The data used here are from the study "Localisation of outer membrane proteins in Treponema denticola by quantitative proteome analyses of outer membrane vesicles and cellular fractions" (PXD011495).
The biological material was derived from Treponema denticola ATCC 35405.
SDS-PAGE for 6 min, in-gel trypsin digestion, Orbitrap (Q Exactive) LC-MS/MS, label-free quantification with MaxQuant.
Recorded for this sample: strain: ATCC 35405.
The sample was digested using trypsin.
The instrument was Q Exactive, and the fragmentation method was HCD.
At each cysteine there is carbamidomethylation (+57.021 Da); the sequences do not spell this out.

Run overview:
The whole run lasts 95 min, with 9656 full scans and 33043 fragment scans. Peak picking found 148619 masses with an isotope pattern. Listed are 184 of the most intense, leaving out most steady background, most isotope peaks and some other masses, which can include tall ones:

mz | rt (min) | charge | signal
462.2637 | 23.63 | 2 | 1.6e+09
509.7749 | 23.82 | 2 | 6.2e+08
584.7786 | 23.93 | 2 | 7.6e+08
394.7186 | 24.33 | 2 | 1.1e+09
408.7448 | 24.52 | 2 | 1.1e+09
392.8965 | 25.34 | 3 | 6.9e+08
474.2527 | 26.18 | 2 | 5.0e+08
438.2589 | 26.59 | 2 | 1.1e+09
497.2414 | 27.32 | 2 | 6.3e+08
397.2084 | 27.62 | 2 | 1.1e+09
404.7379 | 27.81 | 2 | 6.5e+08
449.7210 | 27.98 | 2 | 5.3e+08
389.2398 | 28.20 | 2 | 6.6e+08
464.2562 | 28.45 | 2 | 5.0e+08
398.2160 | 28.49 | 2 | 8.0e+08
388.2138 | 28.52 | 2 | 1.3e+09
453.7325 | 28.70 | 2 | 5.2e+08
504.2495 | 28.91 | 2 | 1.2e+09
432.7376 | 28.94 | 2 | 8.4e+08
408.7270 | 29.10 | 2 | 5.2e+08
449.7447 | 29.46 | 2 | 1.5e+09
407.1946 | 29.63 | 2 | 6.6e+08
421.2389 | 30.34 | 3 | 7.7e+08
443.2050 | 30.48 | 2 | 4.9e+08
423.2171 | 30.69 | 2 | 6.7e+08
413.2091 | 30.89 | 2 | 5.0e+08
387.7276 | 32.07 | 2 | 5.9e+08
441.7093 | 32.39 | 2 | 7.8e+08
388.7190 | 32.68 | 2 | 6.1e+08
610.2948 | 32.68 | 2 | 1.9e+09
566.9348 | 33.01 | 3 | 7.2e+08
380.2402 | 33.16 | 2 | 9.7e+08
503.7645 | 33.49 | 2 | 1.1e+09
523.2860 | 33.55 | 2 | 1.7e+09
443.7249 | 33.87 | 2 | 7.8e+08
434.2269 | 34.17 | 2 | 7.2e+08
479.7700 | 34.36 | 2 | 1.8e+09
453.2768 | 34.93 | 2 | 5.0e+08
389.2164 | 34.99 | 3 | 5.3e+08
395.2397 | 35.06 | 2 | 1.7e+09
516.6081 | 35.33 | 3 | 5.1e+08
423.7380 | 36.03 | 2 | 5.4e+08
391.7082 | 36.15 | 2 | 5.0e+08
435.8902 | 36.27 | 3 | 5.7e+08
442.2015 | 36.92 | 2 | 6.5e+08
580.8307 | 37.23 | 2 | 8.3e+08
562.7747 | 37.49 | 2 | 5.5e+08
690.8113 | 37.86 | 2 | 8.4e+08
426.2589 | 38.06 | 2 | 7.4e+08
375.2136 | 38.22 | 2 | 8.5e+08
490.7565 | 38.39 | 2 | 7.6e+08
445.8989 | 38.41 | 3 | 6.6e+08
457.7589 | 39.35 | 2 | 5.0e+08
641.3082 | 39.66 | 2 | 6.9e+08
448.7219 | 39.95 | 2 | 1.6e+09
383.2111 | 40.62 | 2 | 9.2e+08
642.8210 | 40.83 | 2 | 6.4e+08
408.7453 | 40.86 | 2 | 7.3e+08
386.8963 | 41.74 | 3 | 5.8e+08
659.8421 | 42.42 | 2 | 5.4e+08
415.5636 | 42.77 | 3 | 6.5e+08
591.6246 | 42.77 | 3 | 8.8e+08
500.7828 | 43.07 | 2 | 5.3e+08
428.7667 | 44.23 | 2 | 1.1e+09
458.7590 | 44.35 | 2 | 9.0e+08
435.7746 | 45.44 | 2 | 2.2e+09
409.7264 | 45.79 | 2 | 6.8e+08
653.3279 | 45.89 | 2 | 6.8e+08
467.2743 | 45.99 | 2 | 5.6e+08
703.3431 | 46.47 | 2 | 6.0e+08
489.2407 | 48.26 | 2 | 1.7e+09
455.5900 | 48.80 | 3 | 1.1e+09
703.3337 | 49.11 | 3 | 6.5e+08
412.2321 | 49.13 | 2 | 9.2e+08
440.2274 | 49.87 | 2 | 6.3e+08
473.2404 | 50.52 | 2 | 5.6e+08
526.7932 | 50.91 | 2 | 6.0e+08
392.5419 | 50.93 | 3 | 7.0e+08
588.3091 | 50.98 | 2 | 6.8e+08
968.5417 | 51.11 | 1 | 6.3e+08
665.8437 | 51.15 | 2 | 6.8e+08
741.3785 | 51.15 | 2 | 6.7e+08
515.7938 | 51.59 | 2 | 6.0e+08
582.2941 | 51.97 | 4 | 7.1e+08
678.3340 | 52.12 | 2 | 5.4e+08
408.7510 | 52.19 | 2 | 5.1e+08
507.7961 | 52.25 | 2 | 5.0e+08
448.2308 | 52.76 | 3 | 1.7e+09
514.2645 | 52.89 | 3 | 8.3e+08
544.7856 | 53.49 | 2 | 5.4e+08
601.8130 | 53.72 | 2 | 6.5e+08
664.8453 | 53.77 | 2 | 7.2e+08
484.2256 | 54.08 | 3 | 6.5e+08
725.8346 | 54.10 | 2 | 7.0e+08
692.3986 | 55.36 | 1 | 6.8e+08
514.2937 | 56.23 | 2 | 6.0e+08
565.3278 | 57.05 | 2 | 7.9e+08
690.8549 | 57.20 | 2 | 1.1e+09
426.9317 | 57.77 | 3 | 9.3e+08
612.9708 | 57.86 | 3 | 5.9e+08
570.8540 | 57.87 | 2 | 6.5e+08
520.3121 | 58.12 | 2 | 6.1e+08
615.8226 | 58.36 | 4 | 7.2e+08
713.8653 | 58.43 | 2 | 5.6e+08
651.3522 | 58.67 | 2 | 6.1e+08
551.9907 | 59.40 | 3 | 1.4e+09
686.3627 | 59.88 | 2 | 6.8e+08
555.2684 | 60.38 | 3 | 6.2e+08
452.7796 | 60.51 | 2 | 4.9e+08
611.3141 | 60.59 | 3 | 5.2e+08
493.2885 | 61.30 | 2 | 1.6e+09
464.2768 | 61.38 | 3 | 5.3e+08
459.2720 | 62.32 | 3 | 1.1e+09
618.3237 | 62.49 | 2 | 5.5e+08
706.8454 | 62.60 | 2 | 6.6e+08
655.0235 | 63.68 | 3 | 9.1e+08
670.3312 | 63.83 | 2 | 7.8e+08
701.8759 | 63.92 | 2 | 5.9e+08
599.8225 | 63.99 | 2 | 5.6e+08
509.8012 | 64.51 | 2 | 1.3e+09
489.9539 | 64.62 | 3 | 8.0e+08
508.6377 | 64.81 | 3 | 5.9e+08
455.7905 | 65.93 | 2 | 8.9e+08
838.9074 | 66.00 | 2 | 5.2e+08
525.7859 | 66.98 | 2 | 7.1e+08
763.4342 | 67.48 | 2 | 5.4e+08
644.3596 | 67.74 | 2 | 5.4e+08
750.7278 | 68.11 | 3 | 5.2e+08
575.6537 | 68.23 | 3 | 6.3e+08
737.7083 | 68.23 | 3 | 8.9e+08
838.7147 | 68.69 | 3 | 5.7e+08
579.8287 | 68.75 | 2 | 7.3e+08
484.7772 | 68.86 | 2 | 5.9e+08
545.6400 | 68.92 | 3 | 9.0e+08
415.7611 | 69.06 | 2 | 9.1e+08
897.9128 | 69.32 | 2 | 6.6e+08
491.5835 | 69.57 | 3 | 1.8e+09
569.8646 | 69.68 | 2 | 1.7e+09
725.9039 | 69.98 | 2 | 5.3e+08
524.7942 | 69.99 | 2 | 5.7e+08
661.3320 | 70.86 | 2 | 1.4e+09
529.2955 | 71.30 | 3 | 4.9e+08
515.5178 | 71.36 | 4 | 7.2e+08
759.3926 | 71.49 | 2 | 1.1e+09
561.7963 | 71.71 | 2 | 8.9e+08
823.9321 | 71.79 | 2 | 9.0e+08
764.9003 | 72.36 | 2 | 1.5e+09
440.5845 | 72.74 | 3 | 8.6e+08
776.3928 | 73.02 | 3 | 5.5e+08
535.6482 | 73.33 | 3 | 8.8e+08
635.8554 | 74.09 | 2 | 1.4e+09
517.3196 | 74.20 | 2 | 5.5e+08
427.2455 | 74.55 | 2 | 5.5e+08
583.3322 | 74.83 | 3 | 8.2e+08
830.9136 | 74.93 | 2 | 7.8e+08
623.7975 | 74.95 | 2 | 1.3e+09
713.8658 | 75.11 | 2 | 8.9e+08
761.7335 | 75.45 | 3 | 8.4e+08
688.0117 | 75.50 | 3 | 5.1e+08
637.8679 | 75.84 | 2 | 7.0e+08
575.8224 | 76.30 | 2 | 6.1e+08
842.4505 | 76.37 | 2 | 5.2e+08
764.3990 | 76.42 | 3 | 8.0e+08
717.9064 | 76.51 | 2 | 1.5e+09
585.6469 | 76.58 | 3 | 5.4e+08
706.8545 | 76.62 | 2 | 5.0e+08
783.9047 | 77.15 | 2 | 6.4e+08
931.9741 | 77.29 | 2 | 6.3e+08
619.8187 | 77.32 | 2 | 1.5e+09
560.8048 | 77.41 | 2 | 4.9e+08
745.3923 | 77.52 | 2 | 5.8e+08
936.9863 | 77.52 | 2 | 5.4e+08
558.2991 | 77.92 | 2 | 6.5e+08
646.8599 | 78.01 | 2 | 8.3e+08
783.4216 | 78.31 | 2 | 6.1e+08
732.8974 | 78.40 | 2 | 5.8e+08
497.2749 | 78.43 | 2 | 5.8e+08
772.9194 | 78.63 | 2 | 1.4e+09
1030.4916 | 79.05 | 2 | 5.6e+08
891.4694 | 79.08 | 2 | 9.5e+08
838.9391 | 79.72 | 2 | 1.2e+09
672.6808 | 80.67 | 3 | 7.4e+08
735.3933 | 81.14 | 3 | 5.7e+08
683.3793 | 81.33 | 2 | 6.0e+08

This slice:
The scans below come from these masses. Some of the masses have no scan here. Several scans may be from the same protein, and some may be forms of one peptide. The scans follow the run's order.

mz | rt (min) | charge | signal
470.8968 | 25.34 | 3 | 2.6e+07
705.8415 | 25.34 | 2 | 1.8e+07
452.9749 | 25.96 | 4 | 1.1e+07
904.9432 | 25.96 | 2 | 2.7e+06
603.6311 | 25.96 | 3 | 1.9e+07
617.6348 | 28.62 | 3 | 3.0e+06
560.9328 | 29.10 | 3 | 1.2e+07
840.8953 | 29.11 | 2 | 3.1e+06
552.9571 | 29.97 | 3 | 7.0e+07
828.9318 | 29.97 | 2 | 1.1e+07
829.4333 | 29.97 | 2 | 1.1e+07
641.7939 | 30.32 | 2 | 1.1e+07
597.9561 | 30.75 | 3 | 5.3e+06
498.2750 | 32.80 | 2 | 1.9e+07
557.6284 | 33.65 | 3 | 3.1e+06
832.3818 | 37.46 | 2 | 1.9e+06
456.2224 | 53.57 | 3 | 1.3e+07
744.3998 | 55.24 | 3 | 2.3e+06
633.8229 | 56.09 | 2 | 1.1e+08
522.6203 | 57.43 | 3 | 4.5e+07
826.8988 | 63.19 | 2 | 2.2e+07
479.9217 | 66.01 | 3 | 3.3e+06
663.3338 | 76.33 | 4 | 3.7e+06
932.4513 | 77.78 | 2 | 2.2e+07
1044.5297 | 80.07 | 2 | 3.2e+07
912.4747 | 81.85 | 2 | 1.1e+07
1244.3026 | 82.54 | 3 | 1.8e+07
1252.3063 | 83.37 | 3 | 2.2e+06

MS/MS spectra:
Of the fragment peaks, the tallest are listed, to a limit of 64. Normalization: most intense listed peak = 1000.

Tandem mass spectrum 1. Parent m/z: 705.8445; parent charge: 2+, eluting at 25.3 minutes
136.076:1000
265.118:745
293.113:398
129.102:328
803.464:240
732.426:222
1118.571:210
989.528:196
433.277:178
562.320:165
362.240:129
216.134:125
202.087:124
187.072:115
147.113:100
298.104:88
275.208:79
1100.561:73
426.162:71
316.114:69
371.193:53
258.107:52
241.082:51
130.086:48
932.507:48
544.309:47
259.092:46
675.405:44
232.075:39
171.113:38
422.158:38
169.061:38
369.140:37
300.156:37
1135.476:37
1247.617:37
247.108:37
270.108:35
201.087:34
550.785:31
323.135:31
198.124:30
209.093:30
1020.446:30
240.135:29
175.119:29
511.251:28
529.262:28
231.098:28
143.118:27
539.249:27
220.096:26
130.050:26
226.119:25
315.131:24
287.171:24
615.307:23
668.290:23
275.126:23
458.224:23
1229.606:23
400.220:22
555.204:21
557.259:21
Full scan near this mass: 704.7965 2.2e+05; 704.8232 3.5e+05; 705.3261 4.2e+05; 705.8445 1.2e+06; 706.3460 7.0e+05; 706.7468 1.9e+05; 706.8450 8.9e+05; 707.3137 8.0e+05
Fragment assignments: y1 +K (147.113); y2 +K (275.208); y3 +S (362.240); y4 +A (433.277); y5 +E (562.320); y6 +I (675.405); y7 +G (732.426); y8 +A (803.464); y9 +E (932.507); y10 +G (989.528); y11 +E (1118.571); y12 +E (1247.617); b2 +YE (293.113); b3 +E (422.158); y1-H2O (129.102); y1-NH3 (130.086); y5-H2O (544.309); y11-H2O (1100.561); y11-H2O++ (550.785); y12-H2O (1229.606); y12-H2O++ (615.307); a2 (265.118); int(GI-CO) (143.118); int(EG-H2O) (169.061); int(GI) (171.113); int(EG) (187.072); int(SK-H2O) (198.124); int(EA) (201.087); int(SK) (216.134); int(EE-CO) (231.098); int(EE-H2O) (241.082); int(GEA) (258.107); int(EE) (259.092); int(ASK) (287.171); int(EEG-H2O) (298.104); int(GIE) (300.156); int(GEAG) (315.131); int(EEG) (316.114); int(EAGI) (371.193); imm(Y) (136.076)
First choice: YEEGEAGIEASKK (confident)
Source protein: Glutamate mutase epsilon subunit (glmE, Q73KI2)

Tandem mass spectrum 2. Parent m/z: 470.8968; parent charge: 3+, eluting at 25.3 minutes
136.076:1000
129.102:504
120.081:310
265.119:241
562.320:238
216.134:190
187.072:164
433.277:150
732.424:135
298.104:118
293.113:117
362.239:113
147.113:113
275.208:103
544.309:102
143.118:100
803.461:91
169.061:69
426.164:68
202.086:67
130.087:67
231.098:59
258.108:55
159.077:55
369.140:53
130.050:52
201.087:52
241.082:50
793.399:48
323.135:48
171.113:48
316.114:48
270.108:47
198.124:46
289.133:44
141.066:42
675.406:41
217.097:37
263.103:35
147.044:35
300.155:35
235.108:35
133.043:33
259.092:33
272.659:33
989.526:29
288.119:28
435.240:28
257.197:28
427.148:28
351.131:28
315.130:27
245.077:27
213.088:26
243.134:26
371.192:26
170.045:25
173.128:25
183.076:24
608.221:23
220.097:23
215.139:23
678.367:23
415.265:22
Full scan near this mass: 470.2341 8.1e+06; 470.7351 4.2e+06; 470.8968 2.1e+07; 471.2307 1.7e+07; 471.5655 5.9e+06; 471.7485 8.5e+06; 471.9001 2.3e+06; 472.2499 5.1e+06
Same neutral mass as scan 1, in a different charge state and at about the same time. Shared peaks include scan 1's y2, y3, y4, y5, y6, y7, y8 and y10.
Fragment assignments: y1 +K (147.113); y2 +K (275.208); y3 +S (362.239); y4 +A (433.277); y5 +E (562.320); y6 +I (675.406); y7 +G (732.424); y8 +A (803.461); y10 +GE (989.526); b2 +YE (293.113); b5 +EGE (608.221); y1-H2O (129.102); y1-NH3 (130.087); y2-H2O (257.197); y4-H2O (415.265); y5-H2O (544.309); y5-H2O++ (272.659); a2 (265.119); int(AS-H2O) (141.066); int(GI-CO) (143.118); int(AS) (159.077); int(EG-H2O) (169.061); int(GI) (171.113); int(EA-H2O) (183.076); int(EG) (187.072); int(SK-H2O) (198.124); int(EA) (201.087); int(IE-CO) (215.139); int(SK) (216.134); int(EE-CO) (231.098); int(EE-H2O) (241.082); int(IE) (243.134); int(GEA) (258.108); int(EE) (259.092); int(EAS-H2O) (270.108); int(EAS) (288.119); int(EEG-H2O) (298.104); int(GIE) (300.155); int(GEAG) (315.130); int(EEG) (316.114); int(EAGI) (371.192); imm(Y) (136.076)
First choice: YEEGEAGIEASKK (confident)
Source protein: Glutamate mutase epsilon subunit (glmE, Q73KI2)

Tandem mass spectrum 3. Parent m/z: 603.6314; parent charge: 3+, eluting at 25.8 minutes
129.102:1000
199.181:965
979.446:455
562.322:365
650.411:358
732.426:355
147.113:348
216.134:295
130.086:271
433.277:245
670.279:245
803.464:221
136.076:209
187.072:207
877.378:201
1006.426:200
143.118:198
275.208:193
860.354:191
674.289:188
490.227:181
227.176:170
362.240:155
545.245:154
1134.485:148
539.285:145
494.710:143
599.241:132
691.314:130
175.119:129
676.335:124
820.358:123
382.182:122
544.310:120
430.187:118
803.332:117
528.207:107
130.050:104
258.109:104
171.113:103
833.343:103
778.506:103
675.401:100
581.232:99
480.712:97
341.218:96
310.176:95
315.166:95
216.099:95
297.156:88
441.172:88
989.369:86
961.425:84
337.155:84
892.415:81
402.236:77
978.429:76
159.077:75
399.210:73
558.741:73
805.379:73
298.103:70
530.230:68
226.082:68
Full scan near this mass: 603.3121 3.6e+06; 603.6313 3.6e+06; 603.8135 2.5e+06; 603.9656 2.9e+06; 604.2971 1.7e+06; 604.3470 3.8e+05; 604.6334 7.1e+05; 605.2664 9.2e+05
Compared with scan 1, this peptide measures about 398.20 Da heavier. Recurring here: scan 1's y1, y2, y3, y4, y5, y6, y7 and y8. Moved by the same mass: scan 1's b2 to 691.314 (b5 here), b3 to 820.358 (b6 here).
Fragment assignments: y1 +K (147.113); y2 +K (275.208); y3 +S (362.240); y4 +A (433.277); y5 +E (562.322); y6 +I (675.401); y7 +G (732.426); y8 +A (803.464); y8++ (402.236); b3 +QNR (399.210); b5 +YE (691.314); b6 +E (820.358); b7 +G (877.378); b8 +E (1006.426); b10 +AG (1134.485); y1-H2O (129.102); y1-NH3 (130.086); y5-H2O (544.310); b2-NH3 (226.082); b3-NH3 (382.182); b4-NH3 (545.245); b5-NH3 (674.289); b5-H2O++ (337.155); b6-NH3 (803.332); b7-NH3 (860.354); b7-H2O++ (430.187); b8-H2O++ (494.710); b9-H2O++ (530.230); b10-H2O++ (558.741); a8 (978.429); int(GI-CO) (143.118); int(AS) (159.077); int(GI) (171.113); int(EG) (187.072); int(SK) (216.134); int(GEA) (258.109); imm(Y) (136.076)
First choice: QNRYEEGEAGIEASKK (confident)
Source protein: Glutamate mutase epsilon subunit (glmE, Q73KI2)

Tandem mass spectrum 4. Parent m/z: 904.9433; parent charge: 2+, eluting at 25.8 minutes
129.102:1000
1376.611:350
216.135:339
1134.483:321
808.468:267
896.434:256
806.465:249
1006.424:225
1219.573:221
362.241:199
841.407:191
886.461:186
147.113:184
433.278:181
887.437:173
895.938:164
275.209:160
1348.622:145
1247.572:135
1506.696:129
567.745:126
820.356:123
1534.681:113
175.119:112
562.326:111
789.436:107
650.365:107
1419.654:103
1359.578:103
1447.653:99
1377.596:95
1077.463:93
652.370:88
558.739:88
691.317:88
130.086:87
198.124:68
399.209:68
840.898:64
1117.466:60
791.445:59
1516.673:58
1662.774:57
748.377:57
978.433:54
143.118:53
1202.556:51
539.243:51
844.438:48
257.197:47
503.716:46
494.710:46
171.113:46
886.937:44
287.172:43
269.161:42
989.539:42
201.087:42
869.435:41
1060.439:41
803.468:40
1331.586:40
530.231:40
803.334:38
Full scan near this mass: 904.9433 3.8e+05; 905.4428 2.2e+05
The same neutral mass as scan 3, in a different charge state and at about the same time. Shared peaks include scan 3's b8, b10, y1, y2, y3, y4, y5 and y8.
Fragment assignments: y1 +K (147.113); y2 +K (275.209); y3 +S (362.241); y4 +A (433.278); y5 +E (562.326); y8 +AGI (803.468); b3 +QNR (399.209); b5 +YE (691.317); b6 +E (820.356); b8 +GE (1006.424); b8++ (503.716); b9 +A (1077.463); b10 +G (1134.483); b10++ (567.745); b11 +I (1247.572); b12 +E (1376.611); b13 +A (1447.653); b14 +S (1534.681); b15 +K (1662.774); y1-H2O (129.102); y1-NH3 (130.086); y2-H2O (257.197); b6-NH3 (803.334); b8-H2O++ (494.710); b9-NH3 (1060.439); b9-H2O++ (530.231); b10-NH3 (1117.466); b10-H2O++ (558.739); b12-NH3 (1359.578); b14-H2O (1516.673); a8 (978.433); a11 (1219.573); a12 (1348.622); a13 (1419.654); parent-H2O++ (895.938); parent-NH3++ (896.434); int(GI-CO) (143.118); int(GI) (171.113); int(SK-H2O) (198.124); int(EA) (201.087); int(SK) (216.135); int(ASK-H2O) (269.161); int(ASK) (287.172)
First choice: QNRYEEGEAGIEASKK (confident)
Source protein: Glutamate mutase epsilon subunit (glmE, Q73KI2)

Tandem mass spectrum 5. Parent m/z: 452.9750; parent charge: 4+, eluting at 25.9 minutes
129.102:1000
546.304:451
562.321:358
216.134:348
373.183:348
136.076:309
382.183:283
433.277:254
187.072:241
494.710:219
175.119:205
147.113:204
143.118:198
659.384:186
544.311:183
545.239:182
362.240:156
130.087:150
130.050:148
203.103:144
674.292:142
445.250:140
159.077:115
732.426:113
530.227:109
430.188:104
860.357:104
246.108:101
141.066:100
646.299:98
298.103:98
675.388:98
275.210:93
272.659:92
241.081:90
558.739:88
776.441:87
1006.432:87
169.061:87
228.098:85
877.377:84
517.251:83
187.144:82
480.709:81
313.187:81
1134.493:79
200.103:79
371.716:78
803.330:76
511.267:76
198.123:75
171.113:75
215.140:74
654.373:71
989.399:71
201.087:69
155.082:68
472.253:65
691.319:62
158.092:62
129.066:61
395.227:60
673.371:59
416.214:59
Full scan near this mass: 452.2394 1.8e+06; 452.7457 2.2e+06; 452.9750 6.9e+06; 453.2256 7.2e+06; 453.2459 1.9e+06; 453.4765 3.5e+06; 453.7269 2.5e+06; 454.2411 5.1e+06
The same neutral mass as scan 4, in a different charge state and at about the same time. Shared peaks include scan 4's b5, b8, b10, y1, y2, y3, y4 and y5.
Fragment assignments: y1 +K (147.113); y2 +K (275.210); y3 +S (362.240); y4 +A (433.277); y5 +E (562.321); y7 +GI (732.426); b5 (691.319); b7 +EG (877.377); b8 +E (1006.432); b10 +AG (1134.493); y1-H2O (129.102); y1-NH3 (130.087); y5-H2O (544.311); y5-H2O++ (272.659); b3-NH3 (382.183); b4-NH3 (545.239); b5-NH3 (674.292); b6-NH3 (803.330); b7-NH3 (860.357); b7-H2O++ (430.188); b8-NH3 (989.399); b8-H2O++ (494.710); b9-H2O++ (530.227); b10-H2O++ (558.739); int(EASK) (416.214); imm(Y) (136.076)
First choice: QNRYEEGEAGIEASKK (confident)
Source protein: Glutamate mutase epsilon subunit (glmE, Q73KI2)

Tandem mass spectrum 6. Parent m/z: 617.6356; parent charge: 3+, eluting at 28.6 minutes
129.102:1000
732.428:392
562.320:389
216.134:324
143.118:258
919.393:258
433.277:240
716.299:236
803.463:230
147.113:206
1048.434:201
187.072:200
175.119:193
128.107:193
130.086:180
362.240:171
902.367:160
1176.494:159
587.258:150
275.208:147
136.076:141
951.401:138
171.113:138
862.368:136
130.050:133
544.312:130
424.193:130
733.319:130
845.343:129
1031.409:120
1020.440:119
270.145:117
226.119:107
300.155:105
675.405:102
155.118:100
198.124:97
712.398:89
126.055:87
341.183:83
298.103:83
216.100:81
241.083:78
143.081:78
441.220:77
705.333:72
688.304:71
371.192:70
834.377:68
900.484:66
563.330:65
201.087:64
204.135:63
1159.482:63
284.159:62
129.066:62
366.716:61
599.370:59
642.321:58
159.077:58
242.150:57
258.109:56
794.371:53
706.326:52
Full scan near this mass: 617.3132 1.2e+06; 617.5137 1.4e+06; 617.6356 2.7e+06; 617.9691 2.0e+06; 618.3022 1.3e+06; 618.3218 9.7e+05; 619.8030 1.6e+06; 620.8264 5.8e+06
Compared with scan 3, this peptide measures about 42.01 Da heavier. Shared peaks include scan 3's y1, y2, y3, y4, y5, y6, y7 and y8. Shifted by that mass: scan 3's b3 to 441.220, b6 to 862.368, b7 to 919.393, b8 to 1048.434, b10 to 1176.494.
Fragment assignments: y1 +K (147.113); y2 +K (275.208); y3 +S (362.240); y4 +A (433.277); y5 +E (562.320); y6 +I (675.405); y7 +G (732.428); y7++ (366.716); y8 +A (803.463); b3 +(ac)-QNR (441.220); b6 +YEE (862.368); b7 +G (919.393); b8 +E (1048.434); b10 +AG (1176.494); y1-H2O (129.102); y1-NH3 (130.086); y5-H2O (544.312); b3-NH3 (424.193); b4-NH3 (587.258); b5-NH3 (716.299); b6-NH3 (845.343); b7-NH3 (902.367); b8-NH3 (1031.409); a1 (143.081); a6 (834.377); a8 (1020.440); int(AG) (129.066); int(GI-CO) (143.118); int(AS) (159.077); int(GI) (171.113); int(EG) (187.072); int(SK-H2O) (198.124); int(EA) (201.087); int(SK) (216.134); int(AGI) (242.150); int(GEA) (258.109); int(GIE) (300.155); int(EAGI) (371.192); imm(Y) (136.076)
First choice: (ac)-QNRYEEGEAGIEASKK (probable)
Source protein: Glutamate mutase epsilon subunit (glmE, Q73KI2)

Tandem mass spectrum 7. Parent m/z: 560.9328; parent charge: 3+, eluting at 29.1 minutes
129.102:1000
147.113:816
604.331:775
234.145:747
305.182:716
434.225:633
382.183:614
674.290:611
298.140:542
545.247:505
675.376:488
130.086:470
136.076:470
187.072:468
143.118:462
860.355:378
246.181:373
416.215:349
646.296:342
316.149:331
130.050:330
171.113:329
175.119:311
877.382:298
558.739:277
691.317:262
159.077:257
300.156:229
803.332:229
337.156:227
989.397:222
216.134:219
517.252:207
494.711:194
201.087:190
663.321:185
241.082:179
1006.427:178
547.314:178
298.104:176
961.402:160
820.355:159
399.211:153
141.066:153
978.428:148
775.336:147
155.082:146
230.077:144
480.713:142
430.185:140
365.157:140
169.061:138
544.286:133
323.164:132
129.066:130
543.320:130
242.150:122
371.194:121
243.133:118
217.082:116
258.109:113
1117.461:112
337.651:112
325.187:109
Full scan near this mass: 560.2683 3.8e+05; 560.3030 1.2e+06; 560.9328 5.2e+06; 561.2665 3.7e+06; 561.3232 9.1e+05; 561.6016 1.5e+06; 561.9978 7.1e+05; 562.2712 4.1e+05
Relative to scan 5, the neutral mass is about 128.09 Da lighter. Shared peaks include scan 5's b5, b7, b8 and y1. Moved by the same mass: that scan's y3 to 234.145 (y2 here), y4 to 305.182 (y3 here), y5 to 434.225 (y4 here), y7 to 604.331 (y6 here).
Fragment assignments: y1 +K (147.113); y2 +S (234.145); y3 +A (305.182); y4 +E (434.225); y5 +I (547.314); y6 +G (604.331); b3 +QNR (399.211); b5 +YE (691.317); b6 +E (820.355); b7 +G (877.382); b8 +E (1006.427); y1-H2O (129.102); y1-NH3 (130.086); y2-H2O (216.134); y4-H2O (416.215); b3-NH3 (382.183); b4-NH3 (545.247); b5-NH3 (674.290); b5-H2O++ (337.156); b5-NH3++ (337.651); b6-NH3 (803.332); b7-NH3 (860.355); b7-H2O++ (430.185); b8-NH3 (989.397); b8-H2O++ (494.711); b10-NH3 (1117.461); b10-H2O++ (558.739); a5 (663.321); a8 (978.428); int(AG) (129.066); int(AS-H2O) (141.066); int(GI-CO) (143.118); int(AS) (159.077); int(EG-H2O) (169.061); int(GI) (171.113); int(EG) (187.072); int(EA) (201.087); int(AGI) (242.150); int(IE) (243.133); int(GEA) (258.109); int(GIE) (300.156); int(EAGI) (371.194); imm(Y) (136.076)
First choice: QNRYEEGEAGIEASK (confident)
Source protein: Glutamate mutase epsilon subunit (glmE, Q73KI2)

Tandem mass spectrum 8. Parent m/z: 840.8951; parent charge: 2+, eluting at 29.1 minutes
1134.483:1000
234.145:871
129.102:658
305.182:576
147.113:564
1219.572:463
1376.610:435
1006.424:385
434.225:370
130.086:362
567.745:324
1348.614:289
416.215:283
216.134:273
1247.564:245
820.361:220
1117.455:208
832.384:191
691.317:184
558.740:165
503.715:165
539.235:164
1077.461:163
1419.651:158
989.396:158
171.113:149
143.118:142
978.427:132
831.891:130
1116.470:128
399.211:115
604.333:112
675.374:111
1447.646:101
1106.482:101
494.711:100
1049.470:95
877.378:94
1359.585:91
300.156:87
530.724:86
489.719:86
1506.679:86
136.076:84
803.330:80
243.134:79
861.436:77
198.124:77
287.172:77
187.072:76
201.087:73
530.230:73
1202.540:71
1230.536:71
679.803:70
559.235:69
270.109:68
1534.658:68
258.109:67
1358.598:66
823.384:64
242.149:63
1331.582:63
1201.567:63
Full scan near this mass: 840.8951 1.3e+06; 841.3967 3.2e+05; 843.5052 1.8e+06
The same neutral mass as scan 7, in a different charge state and at about the same time. Recurring here: that scan's b6, b7, b8, y1, y2, y3, y4 and y6.
Fragment assignments: y1 +K (147.113); y2 +S (234.145); y3 +A (305.182); y4 +E (434.225); y6 +GI (604.333); y7 +A (675.374); y9 +GE (861.436); b3 +QNR (399.211); b5 +YE (691.317); b6 +E (820.361); b7 +G (877.378); b8 +E (1006.424); b8++ (503.715); b9 +A (1077.461); b9++ (539.235); b10 +G (1134.483); b10++ (567.745); b11 +I (1247.564); b12 +E (1376.610); b13 +A (1447.646); y1-H2O (129.102); y1-NH3 (130.086); y2-H2O (216.134); y3-H2O (287.172); y4-H2O (416.215); b6-NH3 (803.330); b8-NH3 (989.396); b8-H2O++ (494.711); b9-H2O++ (530.230); b9-NH3++ (530.724); b10-H2O (1116.470); b10-NH3 (1117.455); b10-H2O++ (558.740); b10-NH3++ (559.235); b11-NH3 (1230.536); b12-H2O (1358.598); b12-NH3 (1359.585); b12-H2O++ (679.803); a8 (978.427); a9 (1049.470); a10 (1106.482); a11 (1219.572); a12 (1348.614); a13 (1419.651); parent-H2O++ (831.891); parent-NH3++ (832.384); int(GI-CO) (143.118); int(GI) (171.113); int(EG) (187.072); int(EA) (201.087); int(AGI) (242.149); int(IE) (243.134); int(GEA) (258.109); int(GIE) (300.156); imm(Y) (136.076)
First choice: QNRYEEGEAGIEASK (confident)
Source protein: Glutamate mutase epsilon subunit (glmE, Q73KI2)

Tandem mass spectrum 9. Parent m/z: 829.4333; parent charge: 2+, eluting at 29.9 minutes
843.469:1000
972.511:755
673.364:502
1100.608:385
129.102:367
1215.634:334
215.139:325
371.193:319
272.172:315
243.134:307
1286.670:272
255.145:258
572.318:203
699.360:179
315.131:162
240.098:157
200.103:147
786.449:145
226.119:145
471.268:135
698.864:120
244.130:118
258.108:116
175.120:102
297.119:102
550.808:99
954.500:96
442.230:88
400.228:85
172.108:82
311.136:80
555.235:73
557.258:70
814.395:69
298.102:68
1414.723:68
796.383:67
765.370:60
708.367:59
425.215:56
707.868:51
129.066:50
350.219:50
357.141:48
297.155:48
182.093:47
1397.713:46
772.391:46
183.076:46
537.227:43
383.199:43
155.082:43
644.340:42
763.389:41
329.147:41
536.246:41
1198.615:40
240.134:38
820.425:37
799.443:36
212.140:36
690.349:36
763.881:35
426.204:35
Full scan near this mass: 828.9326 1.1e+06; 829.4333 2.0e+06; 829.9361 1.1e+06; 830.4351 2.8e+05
Fragment assignments: y1 +R (175.120); y2 +P (272.172); y3 +Q (400.228); y4 +A (471.268); y5 +T (572.318); y6 +T (673.364); y7 +I (786.449); y8 +G (843.469); y9 +E (972.511); y10 +K (1100.608); y10++ (550.808); y11 +D (1215.634); y12 +A (1286.670); y13 +Q (1414.723); y13++ (707.868); y14++ +E (772.391); b2 +LE (243.134); b3 +Q (371.193); b4 +A (442.230); b5 +D (557.258); b7 +KE (814.395); y2-NH3 (255.145); y9-H2O (954.500); y11-NH3 (1198.615); y13-NH3 (1397.713); y13-H2O++ (698.864); y13-NH3++ (699.360); y14-H2O++ (763.389); y14-NH3++ (763.881); b7-H2O (796.383); a2 (215.139); parent-NH3++ (820.425); int(QA-CO) (172.108); int(QA) (200.103); int(QP) (226.119); int(EQ-H2O) (240.098); int(DK) (244.130); int(EQ) (258.108); int(AQP) (297.155); int(EQA-H2O) (311.136); int(QAD) (315.131); int(EQA) (329.147); y13++ iso1 (708.367)
First choice: LEQADKEGITTAQPR selected as M+1 (confident)
Source protein: Glutamate mutase epsilon subunit (glmE, Q73KI2)

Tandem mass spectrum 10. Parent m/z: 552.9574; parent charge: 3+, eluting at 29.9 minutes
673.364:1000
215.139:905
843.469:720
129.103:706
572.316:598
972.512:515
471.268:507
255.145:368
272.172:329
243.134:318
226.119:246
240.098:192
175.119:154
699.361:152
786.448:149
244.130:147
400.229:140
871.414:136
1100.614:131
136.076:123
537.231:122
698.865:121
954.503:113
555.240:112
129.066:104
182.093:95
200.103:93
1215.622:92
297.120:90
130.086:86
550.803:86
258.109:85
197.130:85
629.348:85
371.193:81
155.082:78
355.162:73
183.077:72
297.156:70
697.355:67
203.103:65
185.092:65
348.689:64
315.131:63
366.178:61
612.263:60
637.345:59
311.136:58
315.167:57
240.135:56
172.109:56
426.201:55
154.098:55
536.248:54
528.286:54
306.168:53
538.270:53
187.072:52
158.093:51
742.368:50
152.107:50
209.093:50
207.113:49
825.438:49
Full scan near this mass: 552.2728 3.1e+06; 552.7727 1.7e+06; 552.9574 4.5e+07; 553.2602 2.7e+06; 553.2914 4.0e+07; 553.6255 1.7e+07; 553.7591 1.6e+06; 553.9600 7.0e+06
Fragment assignments: y1 +R (175.119); y2 +P (272.172); y3 +Q (400.229); y4 +A (471.268); y5 +T (572.316); y6 +T (673.364); y7 +I (786.448); y8 +G (843.469); y9 +E (972.512); y10 +K (1100.614); y10++ (550.803); b2 +LE (243.134); b3 +Q (371.193); b8 (871.414); y1-NH3 (158.093); y2-NH3 (255.145); y9-H2O (954.503); y13-H2O++ (698.865); y13-NH3++ (699.361); a2 (215.139); int(QA-CO) (172.109); int(TT-H2O) (185.092); int(AD) (187.072); int(QA) (200.103); int(TT) (203.103); int(QP) (226.119); int(EQ-H2O) (240.098); int(DK) (244.130); int(EQ) (258.109); int(AQP) (297.156); int(QAD) (315.131); int(ADK) (315.167)
First choice: LEQADKEGITTAQPR (confident)
Source protein: Glutamate mutase epsilon subunit (glmE, Q73KI2)

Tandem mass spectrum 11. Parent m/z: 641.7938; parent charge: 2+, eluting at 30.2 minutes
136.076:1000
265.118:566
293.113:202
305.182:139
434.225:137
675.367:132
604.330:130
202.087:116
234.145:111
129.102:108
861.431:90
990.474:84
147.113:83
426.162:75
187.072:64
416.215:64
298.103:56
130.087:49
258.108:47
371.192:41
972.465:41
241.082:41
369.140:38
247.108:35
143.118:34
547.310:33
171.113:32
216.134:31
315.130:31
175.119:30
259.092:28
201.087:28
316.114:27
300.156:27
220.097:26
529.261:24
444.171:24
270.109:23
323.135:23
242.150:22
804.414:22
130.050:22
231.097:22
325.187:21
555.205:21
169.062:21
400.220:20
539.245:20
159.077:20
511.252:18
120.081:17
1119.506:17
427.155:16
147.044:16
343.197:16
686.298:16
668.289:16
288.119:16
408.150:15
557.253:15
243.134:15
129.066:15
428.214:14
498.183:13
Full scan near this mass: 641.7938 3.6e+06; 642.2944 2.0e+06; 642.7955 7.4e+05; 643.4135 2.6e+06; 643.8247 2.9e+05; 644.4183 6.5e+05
Relative to scan 2, this peptide measures about 128.10 Da lighter. The peaks in common include scan 2's b2 and y1. Moved by the same mass: that scan's y3 to 234.145 (y2 here), y4 to 305.182 (y3 here), y5 to 434.225 (y4 here), y6 to 547.310 (y5 here), y7 to 604.330 (y6 here).
Fragment assignments: y1 +K (147.113); y2 +S (234.145); y3 +A (305.182); y4 +E (434.225); y5 +I (547.310); y6 +G (604.330); y7 +A (675.367); y8 +E (804.414); y9 +G (861.431); y10 +E (990.474); b2 +YE (293.113); y1-H2O (129.102); y1-NH3 (130.087); y2-H2O (216.134); y4-H2O (416.215); y10-H2O (972.465); a2 (265.118); int(AG) (129.066); int(GI-CO) (143.118); int(AS) (159.077); int(EG-H2O) (169.062); int(GI) (171.113); int(EG) (187.072); int(EA) (201.087); int(EE-CO) (231.097); int(EE-H2O) (241.082); int(AGI) (242.150); int(IE) (243.134); int(GEA) (258.108); int(EE) (259.092); int(EAS-H2O) (270.109); int(EAS) (288.119); int(EEG-H2O) (298.103); int(GIE) (300.156); int(GEAG) (315.130); int(EEG) (316.114); int(EAGI) (371.192); imm(Y) (136.076)
First choice: YEEGEAGIEASK (confident)
Source protein: Glutamate mutase epsilon subunit (glmE, Q73KI2)

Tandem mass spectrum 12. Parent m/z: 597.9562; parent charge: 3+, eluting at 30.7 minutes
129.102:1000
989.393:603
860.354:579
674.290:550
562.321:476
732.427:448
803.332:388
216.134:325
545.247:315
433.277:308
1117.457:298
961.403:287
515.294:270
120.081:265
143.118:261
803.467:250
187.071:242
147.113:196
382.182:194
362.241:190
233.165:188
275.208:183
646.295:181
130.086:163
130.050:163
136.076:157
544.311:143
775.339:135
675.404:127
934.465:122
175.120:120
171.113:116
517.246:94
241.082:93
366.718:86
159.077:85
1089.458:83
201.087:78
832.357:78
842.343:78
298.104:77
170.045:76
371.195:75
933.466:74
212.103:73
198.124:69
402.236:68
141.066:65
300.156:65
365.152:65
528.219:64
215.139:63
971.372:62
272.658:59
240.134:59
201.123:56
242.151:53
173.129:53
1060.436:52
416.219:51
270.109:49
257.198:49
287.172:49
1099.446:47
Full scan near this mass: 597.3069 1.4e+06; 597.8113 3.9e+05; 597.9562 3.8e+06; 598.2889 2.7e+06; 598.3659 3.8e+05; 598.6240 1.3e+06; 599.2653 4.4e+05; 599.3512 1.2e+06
Compared with scan 5, the neutral mass is about 17.02 Da lighter. The peaks in common include scan 5's y1, y2, y3, y4, y5 and y7. Moved by the same mass: scan 5's b5 to 674.290, b7 to 860.354, b8 to 989.393, b10 to 1117.457.
Fragment assignments: y1 +K (147.113); y2 +K (275.208); y3 +S (362.241); y4 +A (433.277); y5 +E (562.321); y6 +I (675.404); y7 +G (732.427); y7++ (366.718); y8 +A (803.467); y8++ (402.236); b3 +(pyro)-QNR (382.182); b4 +Y (545.247); b5 +E (674.290); b6 +E (803.332); b7 +G (860.354); b8 +E (989.393); b9 +A (1060.436); b10 +G (1117.457); y1-H2O (129.102); y1-NH3 (130.086); y2-H2O (257.198); y5-H2O (544.311); y5-H2O++ (272.658); b4-NH3 (528.219); b7-H2O (842.343); b10-H2O (1099.446); a5 (646.295); a6 (775.339); a7 (832.357); a8 (961.403); a10 (1089.458); int(AS-H2O) (141.066); int(GI-CO) (143.118); int(AS) (159.077); int(GI) (171.113); int(EG) (187.071); int(SK-H2O) (198.124); int(EA) (201.087); int(SK) (216.134); int(AGI) (242.151); int(ASK) (287.172); int(GIE) (300.156); int(EAGI) (371.195); imm(Y) (136.076)
First choice: (pyro)-QNRYEEGEAGIEASKK (confident)
Source protein: Glutamate mutase epsilon subunit (glmE, Q73KI2)

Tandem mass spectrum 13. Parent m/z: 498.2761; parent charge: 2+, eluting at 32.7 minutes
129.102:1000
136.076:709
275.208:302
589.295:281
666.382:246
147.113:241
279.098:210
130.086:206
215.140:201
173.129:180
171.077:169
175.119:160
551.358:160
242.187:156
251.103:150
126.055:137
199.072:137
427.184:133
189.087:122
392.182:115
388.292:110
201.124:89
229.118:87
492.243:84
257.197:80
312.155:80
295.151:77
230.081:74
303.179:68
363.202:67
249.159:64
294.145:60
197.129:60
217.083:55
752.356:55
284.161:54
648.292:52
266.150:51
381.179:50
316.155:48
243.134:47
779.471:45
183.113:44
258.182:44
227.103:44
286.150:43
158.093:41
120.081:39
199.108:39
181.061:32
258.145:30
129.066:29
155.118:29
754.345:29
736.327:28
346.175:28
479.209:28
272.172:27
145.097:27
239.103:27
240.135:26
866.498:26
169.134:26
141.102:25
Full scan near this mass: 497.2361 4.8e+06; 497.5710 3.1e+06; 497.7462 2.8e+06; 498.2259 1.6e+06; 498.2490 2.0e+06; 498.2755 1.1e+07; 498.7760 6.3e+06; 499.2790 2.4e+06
Fragment assignments: y1 +K (147.113); y2 +K (275.208); y3 +L (388.292); y4 +Y (551.358); y5 +D (666.382); y6 +I (779.471); y7 +S (866.498); b2 +ES (217.083); y1-H2O (129.102); y1-NH3 (130.086); y2-H2O (257.197); y2-NH3 (258.182); b2-H2O (199.072); b3-H2O (312.155); b4-H2O (427.184); a2 (189.087); int(IDY) (392.182); imm(Y) (136.076)
First choice: ESIDYLKK (confident)
Source protein: Glutamate mutase epsilon subunit (glmE, Q73KI2)

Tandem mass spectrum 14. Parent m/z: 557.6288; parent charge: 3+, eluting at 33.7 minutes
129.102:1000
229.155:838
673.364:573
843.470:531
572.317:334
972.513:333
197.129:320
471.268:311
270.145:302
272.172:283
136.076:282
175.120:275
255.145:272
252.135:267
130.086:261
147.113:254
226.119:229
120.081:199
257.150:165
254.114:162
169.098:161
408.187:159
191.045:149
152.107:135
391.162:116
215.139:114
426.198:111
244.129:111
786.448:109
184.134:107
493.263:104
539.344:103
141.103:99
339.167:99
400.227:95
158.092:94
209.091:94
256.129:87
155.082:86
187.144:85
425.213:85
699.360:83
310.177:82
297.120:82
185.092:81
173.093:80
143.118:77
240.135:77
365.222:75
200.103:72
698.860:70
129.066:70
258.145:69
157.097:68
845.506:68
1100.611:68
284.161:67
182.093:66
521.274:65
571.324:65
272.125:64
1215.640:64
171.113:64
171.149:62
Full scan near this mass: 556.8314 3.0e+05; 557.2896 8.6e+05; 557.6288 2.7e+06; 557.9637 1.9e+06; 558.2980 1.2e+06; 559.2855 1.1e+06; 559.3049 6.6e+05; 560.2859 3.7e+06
Compared with scan 10, the neutral mass is about 14.01 Da heavier. Recurring here: that scan's y3, y4, y5, y6, y7, y8, y9 and y10. Shifted by that mass: that scan's b2 to 257.150.
Fragment assignments: y1 +R (175.120); y2 +P (272.172); y3 +Q (400.227); y4 +A (471.268); y5 +T (572.317); y6 +T (673.364); y7 +I (786.448); y8 +G (843.470); y9 +E (972.513); y10 +K (1100.611); y11 +D (1215.640); b2 +LE(me) (257.150); y1-NH3 (158.092); y2-NH3 (255.145); y13-H2O++ (698.860); a2 (229.155); int(GI-CO) (143.118); int(TA-H2O) (155.082); int(GI) (171.113); int(TA) (173.093); int(IT-CO) (187.144); int(IT-H2O) (197.129); int(QA) (200.103); int(IT) (215.139); int(QP) (226.119); int(KE-H2O) (240.135); int(DK) (244.129); int(E(me)Q-H2O) (254.114); int(KE) (258.145); int(E(me)Q) (272.125); y13-H2O++ iso1 (699.360)
First choice: LE(me)QADKEGITTAQPR (probable)
Source protein: Glutamate mutase epsilon subunit (glmE, Q73KI2)

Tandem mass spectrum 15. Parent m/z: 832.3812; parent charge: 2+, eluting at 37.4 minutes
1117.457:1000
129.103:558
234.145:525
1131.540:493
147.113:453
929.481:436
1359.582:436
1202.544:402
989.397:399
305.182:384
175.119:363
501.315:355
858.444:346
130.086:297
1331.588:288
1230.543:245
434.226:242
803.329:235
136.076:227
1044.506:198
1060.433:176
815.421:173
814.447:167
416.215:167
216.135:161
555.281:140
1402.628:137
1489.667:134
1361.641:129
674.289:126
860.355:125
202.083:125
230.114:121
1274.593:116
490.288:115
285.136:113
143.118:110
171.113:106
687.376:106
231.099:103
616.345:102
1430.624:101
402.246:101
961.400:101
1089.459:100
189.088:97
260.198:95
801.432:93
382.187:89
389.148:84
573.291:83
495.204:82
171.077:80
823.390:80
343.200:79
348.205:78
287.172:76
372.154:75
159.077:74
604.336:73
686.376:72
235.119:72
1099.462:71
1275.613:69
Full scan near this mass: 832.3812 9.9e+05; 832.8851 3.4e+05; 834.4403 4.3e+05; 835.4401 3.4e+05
Against scan 8, this peptide measures about 17.03 Da lighter. Recurring here: scan 8's y1, y2, y3, y4 and y6. Shifted by that mass: scan 8's b3 to 382.187, b5 to 674.289, b6 to 803.329, b7 to 860.355, b8 to 989.397.
Fragment assignments: y1 +K (147.113); y2 +S (234.145); y3 +A (305.182); y4 +E (434.226); y6 +GI (604.336); b3 +(pyro)-QNR (382.187); b5 +YE (674.289); b6 +E (803.329); b7 +G (860.355); b8 +E (989.397); b8++ (495.204); b9 +A (1060.433); b10 +G (1117.457); b11 +I (1230.543); b12 +E (1359.582); b13 +A (1430.624); y1-H2O (129.103); y1-NH3 (130.086); y2-H2O (216.135); y3-H2O (287.172); y4-H2O (416.215); a8 (961.400); a10 (1089.459); a11 (1202.544); a12 (1331.588); a13 (1402.628); int(GI-CO) (143.118); int(AS) (159.077); int(GI) (171.113); imm(Y) (136.076)
First choice: (pyro)-QNRYEEGEAGIEASK (confident)
Source protein: Glutamate mutase epsilon subunit (glmE, Q73KI2)

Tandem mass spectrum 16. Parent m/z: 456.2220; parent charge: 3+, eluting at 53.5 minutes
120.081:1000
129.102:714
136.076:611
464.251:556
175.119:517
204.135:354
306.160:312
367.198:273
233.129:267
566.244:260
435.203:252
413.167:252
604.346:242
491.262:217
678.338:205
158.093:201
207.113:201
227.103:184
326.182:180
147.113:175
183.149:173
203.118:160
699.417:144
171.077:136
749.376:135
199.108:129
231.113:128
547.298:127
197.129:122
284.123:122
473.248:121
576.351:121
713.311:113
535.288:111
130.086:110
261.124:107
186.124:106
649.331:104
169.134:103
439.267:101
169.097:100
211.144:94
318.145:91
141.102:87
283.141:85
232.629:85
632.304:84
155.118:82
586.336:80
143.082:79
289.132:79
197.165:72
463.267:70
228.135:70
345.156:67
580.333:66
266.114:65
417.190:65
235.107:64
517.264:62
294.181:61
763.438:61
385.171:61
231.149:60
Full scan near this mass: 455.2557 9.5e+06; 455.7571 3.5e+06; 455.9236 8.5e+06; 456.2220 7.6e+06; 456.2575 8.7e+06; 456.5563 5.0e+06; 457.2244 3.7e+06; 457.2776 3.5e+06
Fragment assignments: y1 +R (175.119); y2 +M (306.160); y3 +E (435.203); y4 +M (566.244); y5 +F (713.311); y1-NH3 (158.093); y2-NH3 (289.132); y3-H2O (417.190); y6-NH3++ (413.167); int(PEG-H2O) (266.114); int(PEG) (284.123); imm(F) (120.081)
First choice: KIPEGEFMEMR (confident)
Source protein: Glutamate mutase epsilon subunit (glmE, Q73KI2)

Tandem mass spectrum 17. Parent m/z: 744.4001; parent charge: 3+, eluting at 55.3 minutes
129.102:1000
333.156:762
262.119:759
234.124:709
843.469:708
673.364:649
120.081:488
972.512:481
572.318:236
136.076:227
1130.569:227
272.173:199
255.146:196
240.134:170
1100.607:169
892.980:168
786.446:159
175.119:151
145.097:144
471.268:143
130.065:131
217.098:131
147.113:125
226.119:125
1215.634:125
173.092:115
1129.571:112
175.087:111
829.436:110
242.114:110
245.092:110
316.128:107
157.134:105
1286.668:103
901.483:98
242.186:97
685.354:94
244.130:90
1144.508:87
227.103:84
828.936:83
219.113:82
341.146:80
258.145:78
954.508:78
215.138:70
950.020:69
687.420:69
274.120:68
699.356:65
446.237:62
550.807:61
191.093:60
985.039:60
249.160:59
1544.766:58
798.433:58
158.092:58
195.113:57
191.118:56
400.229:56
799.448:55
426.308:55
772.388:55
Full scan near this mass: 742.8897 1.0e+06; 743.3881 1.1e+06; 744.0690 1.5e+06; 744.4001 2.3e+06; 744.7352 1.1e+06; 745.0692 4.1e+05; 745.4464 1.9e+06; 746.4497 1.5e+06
Fragment assignments: y1 +R (175.119); y2 +P (272.173); y3 +Q (400.229); y4 +A (471.268); y5 +T (572.318); y6 +T (673.364); y7 +I (786.446); y8 +G (843.469); y9 +E (972.512); y10 +K (1100.607); y10++ (550.807); y11 +D (1215.634); y12 +A (1286.668); y14++ +EQ (772.388); y15++ +L (828.936); y16++ +K (892.980); y18++ +AI (985.039); b2 +NF (262.119); b3 +A (333.156); b4 +I (446.237); b6 +KL (687.420); y1-NH3 (158.092); y2-NH3 (255.146); y9-H2O (954.508); y13-NH3++ (699.356); b2-NH3 (245.092); b3-NH3 (316.128); b12-H2O++ (685.354); a2 (234.124); int(TA-CO) (145.097); int(TA) (173.092); int(FA-CO) (191.118); int(IT) (215.138); int(FA) (219.113); int(QP) (226.119); int(KE-H2O) (240.134); int(IK) (242.186); int(DK) (244.130); int(KE) (258.145); int(AIKL) (426.308); imm(F) (120.081); y15++ iso1 (829.436)
First choice: NFAIKLEQADKEGITTAQPR selected as M+1 (confident)
Source protein: Glutamate mutase epsilon subunit (glmE, Q73KI2)

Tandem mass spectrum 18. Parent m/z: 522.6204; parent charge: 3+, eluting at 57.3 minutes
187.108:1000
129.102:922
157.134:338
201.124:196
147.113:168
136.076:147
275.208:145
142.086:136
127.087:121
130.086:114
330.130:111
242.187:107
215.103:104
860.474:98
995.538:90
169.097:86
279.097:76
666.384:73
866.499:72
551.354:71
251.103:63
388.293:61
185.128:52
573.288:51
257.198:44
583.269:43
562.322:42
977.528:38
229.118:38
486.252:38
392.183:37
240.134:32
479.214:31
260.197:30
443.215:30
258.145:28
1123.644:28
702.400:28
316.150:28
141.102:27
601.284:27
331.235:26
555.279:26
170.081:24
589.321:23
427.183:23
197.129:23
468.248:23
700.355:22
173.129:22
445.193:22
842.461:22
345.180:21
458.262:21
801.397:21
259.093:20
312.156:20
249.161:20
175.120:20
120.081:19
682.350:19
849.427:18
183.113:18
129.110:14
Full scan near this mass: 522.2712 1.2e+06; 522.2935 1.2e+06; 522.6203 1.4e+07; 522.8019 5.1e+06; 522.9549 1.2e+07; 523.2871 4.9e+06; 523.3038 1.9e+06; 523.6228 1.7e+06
Relative to scan 13, the neutral mass is about 570.30 Da heavier. The peaks in common include scan 13's y1, y2, y3, y4, y5 and y7.
Fragment assignments: y1 +K (147.113); y2 +K (275.208); y3 +L (388.293); y4 +Y (551.354); y5 +D (666.384); y7 +SI (866.499); y8 +E (995.538); y9 +K (1123.644); y9++ (562.322); b2 +DV (215.103); b3 +D (330.130); b4 +L (443.215); b6 +KE (700.355); y1-H2O (129.102); y1-NH3 (130.086); y2-H2O (257.198); y8-H2O (977.528); a2 (187.108); int(SI-CO) (173.129); int(SI-H2O) (183.113); int(SI) (201.124); int(DL) (229.118); int(KE-H2O) (240.134); int(LK) (242.187); int(DY-CO) (251.103); int(KE) (258.145); int(DY) (279.097); int(SID) (316.150); int(KES) (345.180); int(IDY) (392.183); int(ESID) (445.193); int(LKES) (458.262); int(SIDY) (479.214); imm(Y) (136.076)
First choice: DVDLKESIDYLKK (confident)
Source protein: Glutamate mutase epsilon subunit (glmE, Q73KI2)

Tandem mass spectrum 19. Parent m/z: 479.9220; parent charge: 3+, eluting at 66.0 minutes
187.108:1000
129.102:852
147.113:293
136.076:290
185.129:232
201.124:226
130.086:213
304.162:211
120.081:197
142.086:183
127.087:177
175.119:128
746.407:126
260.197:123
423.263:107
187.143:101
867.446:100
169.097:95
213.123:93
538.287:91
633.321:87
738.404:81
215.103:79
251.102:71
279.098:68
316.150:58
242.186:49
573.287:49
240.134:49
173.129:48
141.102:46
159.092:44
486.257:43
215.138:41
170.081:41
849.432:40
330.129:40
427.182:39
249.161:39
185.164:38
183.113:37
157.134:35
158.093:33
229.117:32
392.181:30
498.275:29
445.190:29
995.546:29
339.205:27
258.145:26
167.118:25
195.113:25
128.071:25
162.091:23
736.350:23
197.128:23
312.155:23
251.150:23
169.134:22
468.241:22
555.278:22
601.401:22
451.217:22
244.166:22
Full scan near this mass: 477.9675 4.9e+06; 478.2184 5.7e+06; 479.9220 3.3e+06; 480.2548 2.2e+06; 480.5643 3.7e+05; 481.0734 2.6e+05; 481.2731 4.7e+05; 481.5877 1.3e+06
Relative to scan 18, this peptide measures about 128.10 Da lighter. The peaks in common include scan 18's b2, b3 and y1. Shifted by that mass: scan 18's y3 to 260.197 (y2 here), y4 to 423.263 (y3 here), y5 to 538.287 (y4 here), y7 to 738.404 (y6 here), y8 to 867.446 (y7 here).
Fragment assignments: y1 +K (147.113); y2 +L (260.197); y3 +Y (423.263); y4 +D (538.287); y6 +SI (738.404); y7 +E (867.446); y8 +K (995.546); y8++ (498.275); b2 +DV (215.103); b3 +D (330.129); y1-H2O (129.102); y1-NH3 (130.086); y2-H2O (242.186); y7-H2O (849.432); a2 (187.108); int(SID) (316.150); int(IDY) (392.181); int(ESID) (445.190); int(DLKE) (486.257); imm(Y) (136.076)
First choice: DVDLKESIDYLK (confident)
Source protein: Glutamate mutase epsilon subunit (glmE, Q73KI2)

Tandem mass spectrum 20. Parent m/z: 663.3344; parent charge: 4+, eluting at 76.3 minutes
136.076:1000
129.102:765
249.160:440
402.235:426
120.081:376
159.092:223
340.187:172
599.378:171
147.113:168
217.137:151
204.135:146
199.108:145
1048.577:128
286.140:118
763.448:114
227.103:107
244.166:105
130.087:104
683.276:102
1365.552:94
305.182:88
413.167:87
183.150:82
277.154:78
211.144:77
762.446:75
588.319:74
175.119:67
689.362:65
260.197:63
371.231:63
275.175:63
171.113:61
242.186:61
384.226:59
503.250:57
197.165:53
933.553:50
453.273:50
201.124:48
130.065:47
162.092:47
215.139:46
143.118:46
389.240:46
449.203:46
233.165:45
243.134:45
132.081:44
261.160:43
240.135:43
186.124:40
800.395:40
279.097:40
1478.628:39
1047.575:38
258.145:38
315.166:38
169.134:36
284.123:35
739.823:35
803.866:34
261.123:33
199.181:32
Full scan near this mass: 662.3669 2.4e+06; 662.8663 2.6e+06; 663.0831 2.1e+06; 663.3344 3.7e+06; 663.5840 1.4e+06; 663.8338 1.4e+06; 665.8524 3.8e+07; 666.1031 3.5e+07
Fragment assignments: y1 +K (147.113); y2 +G (204.135); y3 +T (305.182); y4 +P (402.235); y5 +W (588.319); y6 +T (689.362); b2 +KI (242.186); b13++ (803.866); y1-H2O (129.102); y1-NH3 (130.087); y2-H2O (186.124); y4-H2O (384.226); y7-NH3 (800.395); int(PEG) (284.123); int(IPE) (340.187); int(PEGE) (413.167); imm(F) (120.081); imm(W) (159.092)
First choice: KIPEGEFMEMREEILQTWPTGK selected as M+1 (probable)
Source protein: Glutamate mutase epsilon subunit (glmE, Q73KI2)

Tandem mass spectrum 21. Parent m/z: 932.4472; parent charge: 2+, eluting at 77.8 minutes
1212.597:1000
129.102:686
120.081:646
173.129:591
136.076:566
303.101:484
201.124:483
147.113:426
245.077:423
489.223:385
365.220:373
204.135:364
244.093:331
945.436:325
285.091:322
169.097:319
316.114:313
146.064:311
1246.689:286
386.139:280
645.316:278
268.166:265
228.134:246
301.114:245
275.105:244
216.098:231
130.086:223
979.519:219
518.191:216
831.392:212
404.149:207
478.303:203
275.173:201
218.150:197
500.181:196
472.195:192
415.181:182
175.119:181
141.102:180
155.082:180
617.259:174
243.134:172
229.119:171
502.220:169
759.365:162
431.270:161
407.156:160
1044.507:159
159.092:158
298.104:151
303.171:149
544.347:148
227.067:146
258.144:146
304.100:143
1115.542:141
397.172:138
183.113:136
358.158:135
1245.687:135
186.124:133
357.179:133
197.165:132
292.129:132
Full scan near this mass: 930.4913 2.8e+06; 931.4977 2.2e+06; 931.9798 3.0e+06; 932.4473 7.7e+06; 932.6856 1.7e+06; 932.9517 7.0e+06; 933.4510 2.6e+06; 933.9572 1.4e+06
Fragment assignments: y1 +R (175.119); y4 +GPC (489.223); y6 +GV (645.316); y7 +W (831.392); y8 +N (945.436); y9 +V (1044.507); y10 +A (1115.542); y11 +P (1212.597); b2 +SL (201.124); y3-NH3 (415.181); y4-NH3 (472.195); b2-H2O (183.113); a2 (173.129); int(PAV) (268.166); imm(F) (120.081); imm(W) (159.092)
First choice: SLMNGFPAVNWGVGPCR selected as M+2 (likely); alternatively SLMN(deam)GFPAVNWGVGPCR selected as M+1 (unlikely)
Either deamidation, or the instrument picked a heavier isotope.
Source protein: Glutamate mutase epsilon subunit (glmE, Q73KI2)

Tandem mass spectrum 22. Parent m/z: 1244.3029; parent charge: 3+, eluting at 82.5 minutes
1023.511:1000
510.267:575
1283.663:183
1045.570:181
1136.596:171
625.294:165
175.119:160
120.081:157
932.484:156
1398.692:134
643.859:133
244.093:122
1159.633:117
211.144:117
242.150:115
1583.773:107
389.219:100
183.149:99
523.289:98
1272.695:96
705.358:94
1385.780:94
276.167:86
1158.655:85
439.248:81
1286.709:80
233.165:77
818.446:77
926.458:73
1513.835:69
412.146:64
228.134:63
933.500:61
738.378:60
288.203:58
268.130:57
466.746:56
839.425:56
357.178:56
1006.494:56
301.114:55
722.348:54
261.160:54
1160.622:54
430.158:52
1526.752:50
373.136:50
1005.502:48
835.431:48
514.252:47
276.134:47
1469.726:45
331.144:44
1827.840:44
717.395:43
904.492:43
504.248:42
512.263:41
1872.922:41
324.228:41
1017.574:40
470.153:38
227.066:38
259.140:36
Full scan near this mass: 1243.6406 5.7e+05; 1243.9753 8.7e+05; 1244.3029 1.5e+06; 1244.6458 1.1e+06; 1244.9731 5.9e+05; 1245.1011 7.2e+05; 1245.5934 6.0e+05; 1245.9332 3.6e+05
Fragment assignments: y1 +R (175.119); y2 +T (276.167); y4 +AY (510.267); y5 +D (625.294); y6 +I (738.378); y7 +T (839.425); y8 +S (926.458); y9 +P (1023.511); y9++ (512.263); y10 +L (1136.596); y11 +F (1283.663); y12 +D (1398.692); y13 +A (1469.726); y14 +G (1526.752); y15 +G (1583.773); y17 +DE (1827.840); b3 +AGV (228.134); b9 (932.484); b9++ (466.746); b10 +I (1045.570); b10++ (523.289); b12 +NL (1272.695); b13 +L (1385.780); b14 +Q (1513.835); y2-NH3 (259.140); y9-H2O (1005.502); y9-NH3 (1006.494); a9 (904.492); a10 (1017.574); int(PL-CO) (183.149); int(PL) (211.144); int(FL-CO) (233.165); int(LQ) (242.150); int(QD) (244.093); int(FL) (261.160); int(QF) (276.134); int(GGAD) (301.114); int(PLL) (324.228); int(LQD) (357.178); int(QDE) (373.136); int(LQF) (389.219); int(QDEG) (430.158); int(FLQD) (504.248); int(PSTID) (514.252); int(PLLDEH) (705.358); imm(F) (120.081)
First choice: AGVPLLDEHINLLQFLQDEGGADFLPSTIDAYTR selected as M+2 (confident)
Source protein: Glutamate mutase epsilon subunit (glmE, Q73KI2)

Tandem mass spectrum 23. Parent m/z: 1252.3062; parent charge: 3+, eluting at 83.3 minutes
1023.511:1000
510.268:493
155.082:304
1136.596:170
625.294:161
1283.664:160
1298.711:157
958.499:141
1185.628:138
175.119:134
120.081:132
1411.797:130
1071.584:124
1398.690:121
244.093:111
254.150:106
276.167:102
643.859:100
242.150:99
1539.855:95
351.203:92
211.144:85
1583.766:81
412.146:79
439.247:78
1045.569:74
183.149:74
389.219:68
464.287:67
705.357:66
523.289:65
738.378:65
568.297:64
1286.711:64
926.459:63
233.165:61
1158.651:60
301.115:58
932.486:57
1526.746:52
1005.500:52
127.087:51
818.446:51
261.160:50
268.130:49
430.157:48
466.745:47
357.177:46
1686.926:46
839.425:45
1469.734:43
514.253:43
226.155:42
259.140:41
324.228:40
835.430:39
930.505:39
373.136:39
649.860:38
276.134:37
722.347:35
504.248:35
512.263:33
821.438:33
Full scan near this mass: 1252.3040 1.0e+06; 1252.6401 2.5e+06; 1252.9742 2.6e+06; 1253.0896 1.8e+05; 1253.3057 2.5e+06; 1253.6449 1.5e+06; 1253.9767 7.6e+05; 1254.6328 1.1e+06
Fragment assignments: y1 +R (175.119); y2 +T (276.167); y4 +AY (510.268); y5 +D (625.294); y6 +I (738.378); y7 +T (839.425); y8 +S (926.459); y9 +P (1023.511); y9++ (512.263); y10 +L (1136.596); y11 +F (1283.664); y12 +D (1398.690); y13 +A (1469.734); y14 +G (1526.746); y15 +G (1583.766); b2 +(+26)-AG (155.082); b3 +V (254.150); b4 +P (351.203); b5 +L (464.287); b8 +LDE (821.438); b9 +H (958.499); b10 +I (1071.584); b11 +N (1185.628); b12 +L (1298.711); b12++ (649.860); b13 +L (1411.797); b14 +Q (1539.855); b15 +F (1686.926); y2-NH3 (259.140); y9-H2O (1005.500); a2 (127.087); a3 (226.155); a9 (930.505); int(PL-CO) (183.149); int(PL) (211.144); int(FL-CO) (233.165); int(LQ) (242.150); int(QD) (244.093); int(FL) (261.160); int(QF) (276.134); int(GGAD) (301.115); int(PLL) (324.228); int(LQD) (357.177); int(QDE) (373.136); int(LQF) (389.219); int(QDEG) (430.157); int(FLQD) (504.248); int(PSTID) (514.253); int(PLLDE) (568.297); int(PLLDEH) (705.357); imm(F) (120.081)
First choice: (+26)-AGVPLLDEHINLLQFLQDEGGADFLPSTIDAYTR (probable)
Source protein: Glutamate mutase epsilon subunit (glmE, Q73KI2)

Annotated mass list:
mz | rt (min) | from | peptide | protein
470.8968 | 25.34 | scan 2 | YEEGEAGIEASKK | glmE
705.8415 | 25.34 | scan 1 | YEEGEAGIEASKK | glmE
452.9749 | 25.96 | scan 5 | QNRYEEGEAGIEASKK | glmE
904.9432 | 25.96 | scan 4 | QNRYEEGEAGIEASKK | glmE
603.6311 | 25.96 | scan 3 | QNRYEEGEAGIEASKK | glmE
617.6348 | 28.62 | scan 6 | (ac)-QNRYEEGEAGIEASKK | glmE
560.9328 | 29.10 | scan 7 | QNRYEEGEAGIEASK | glmE
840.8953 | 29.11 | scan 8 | QNRYEEGEAGIEASK | glmE
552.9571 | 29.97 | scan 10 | LEQADKEGITTAQPR | glmE
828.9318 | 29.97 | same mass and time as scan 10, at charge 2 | LEQADKEGITTAQPR | glmE
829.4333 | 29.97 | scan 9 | LEQADKEGITTAQPR selected as M+1 | glmE
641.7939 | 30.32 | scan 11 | YEEGEAGIEASK | glmE
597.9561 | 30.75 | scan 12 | (pyro)-QNRYEEGEAGIEASKK | glmE
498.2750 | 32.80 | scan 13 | ESIDYLKK | glmE
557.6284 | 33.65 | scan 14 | LE(me)QADKEGITTAQPR | glmE
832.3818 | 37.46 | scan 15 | (pyro)-QNRYEEGEAGIEASK | glmE
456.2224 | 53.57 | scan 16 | KIPEGEFMEMR | glmE
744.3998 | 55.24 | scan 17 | NFAIKLEQADKEGITTAQPR selected as M+1 | glmE
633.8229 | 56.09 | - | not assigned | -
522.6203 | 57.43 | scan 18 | DVDLKESIDYLKK | glmE
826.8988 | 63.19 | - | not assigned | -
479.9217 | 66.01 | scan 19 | DVDLKESIDYLK | glmE
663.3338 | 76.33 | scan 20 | KIPEGEFMEMREEILQTWPTGK selected as M+1 | glmE
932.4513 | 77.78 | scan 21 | SLMNGFPAVNWGVGPCR selected as M+2 (uncertain) | glmE
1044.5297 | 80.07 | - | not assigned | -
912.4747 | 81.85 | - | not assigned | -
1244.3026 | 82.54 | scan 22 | AGVPLLDEHINLLQFLQDEGGADFLPSTIDAYTR selected as M+2 | glmE
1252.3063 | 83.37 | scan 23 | (+26)-AGVPLLDEHINLLQFLQDEGGADFLPSTIDAYTR | glmE

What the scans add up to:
- Scans 1, 2, 3, 4, 5, 6, 7, 8, 9, 10, 11, 12, 13, 14, 15, 16, 17, 18, 19, 20, 21, 22 and 23: 13 peptides of Glutamate mutase epsilon subunit (glmE, Q73KI2). These scans cover residues 7-41, 47-116 and 120-136 of its 485 residues.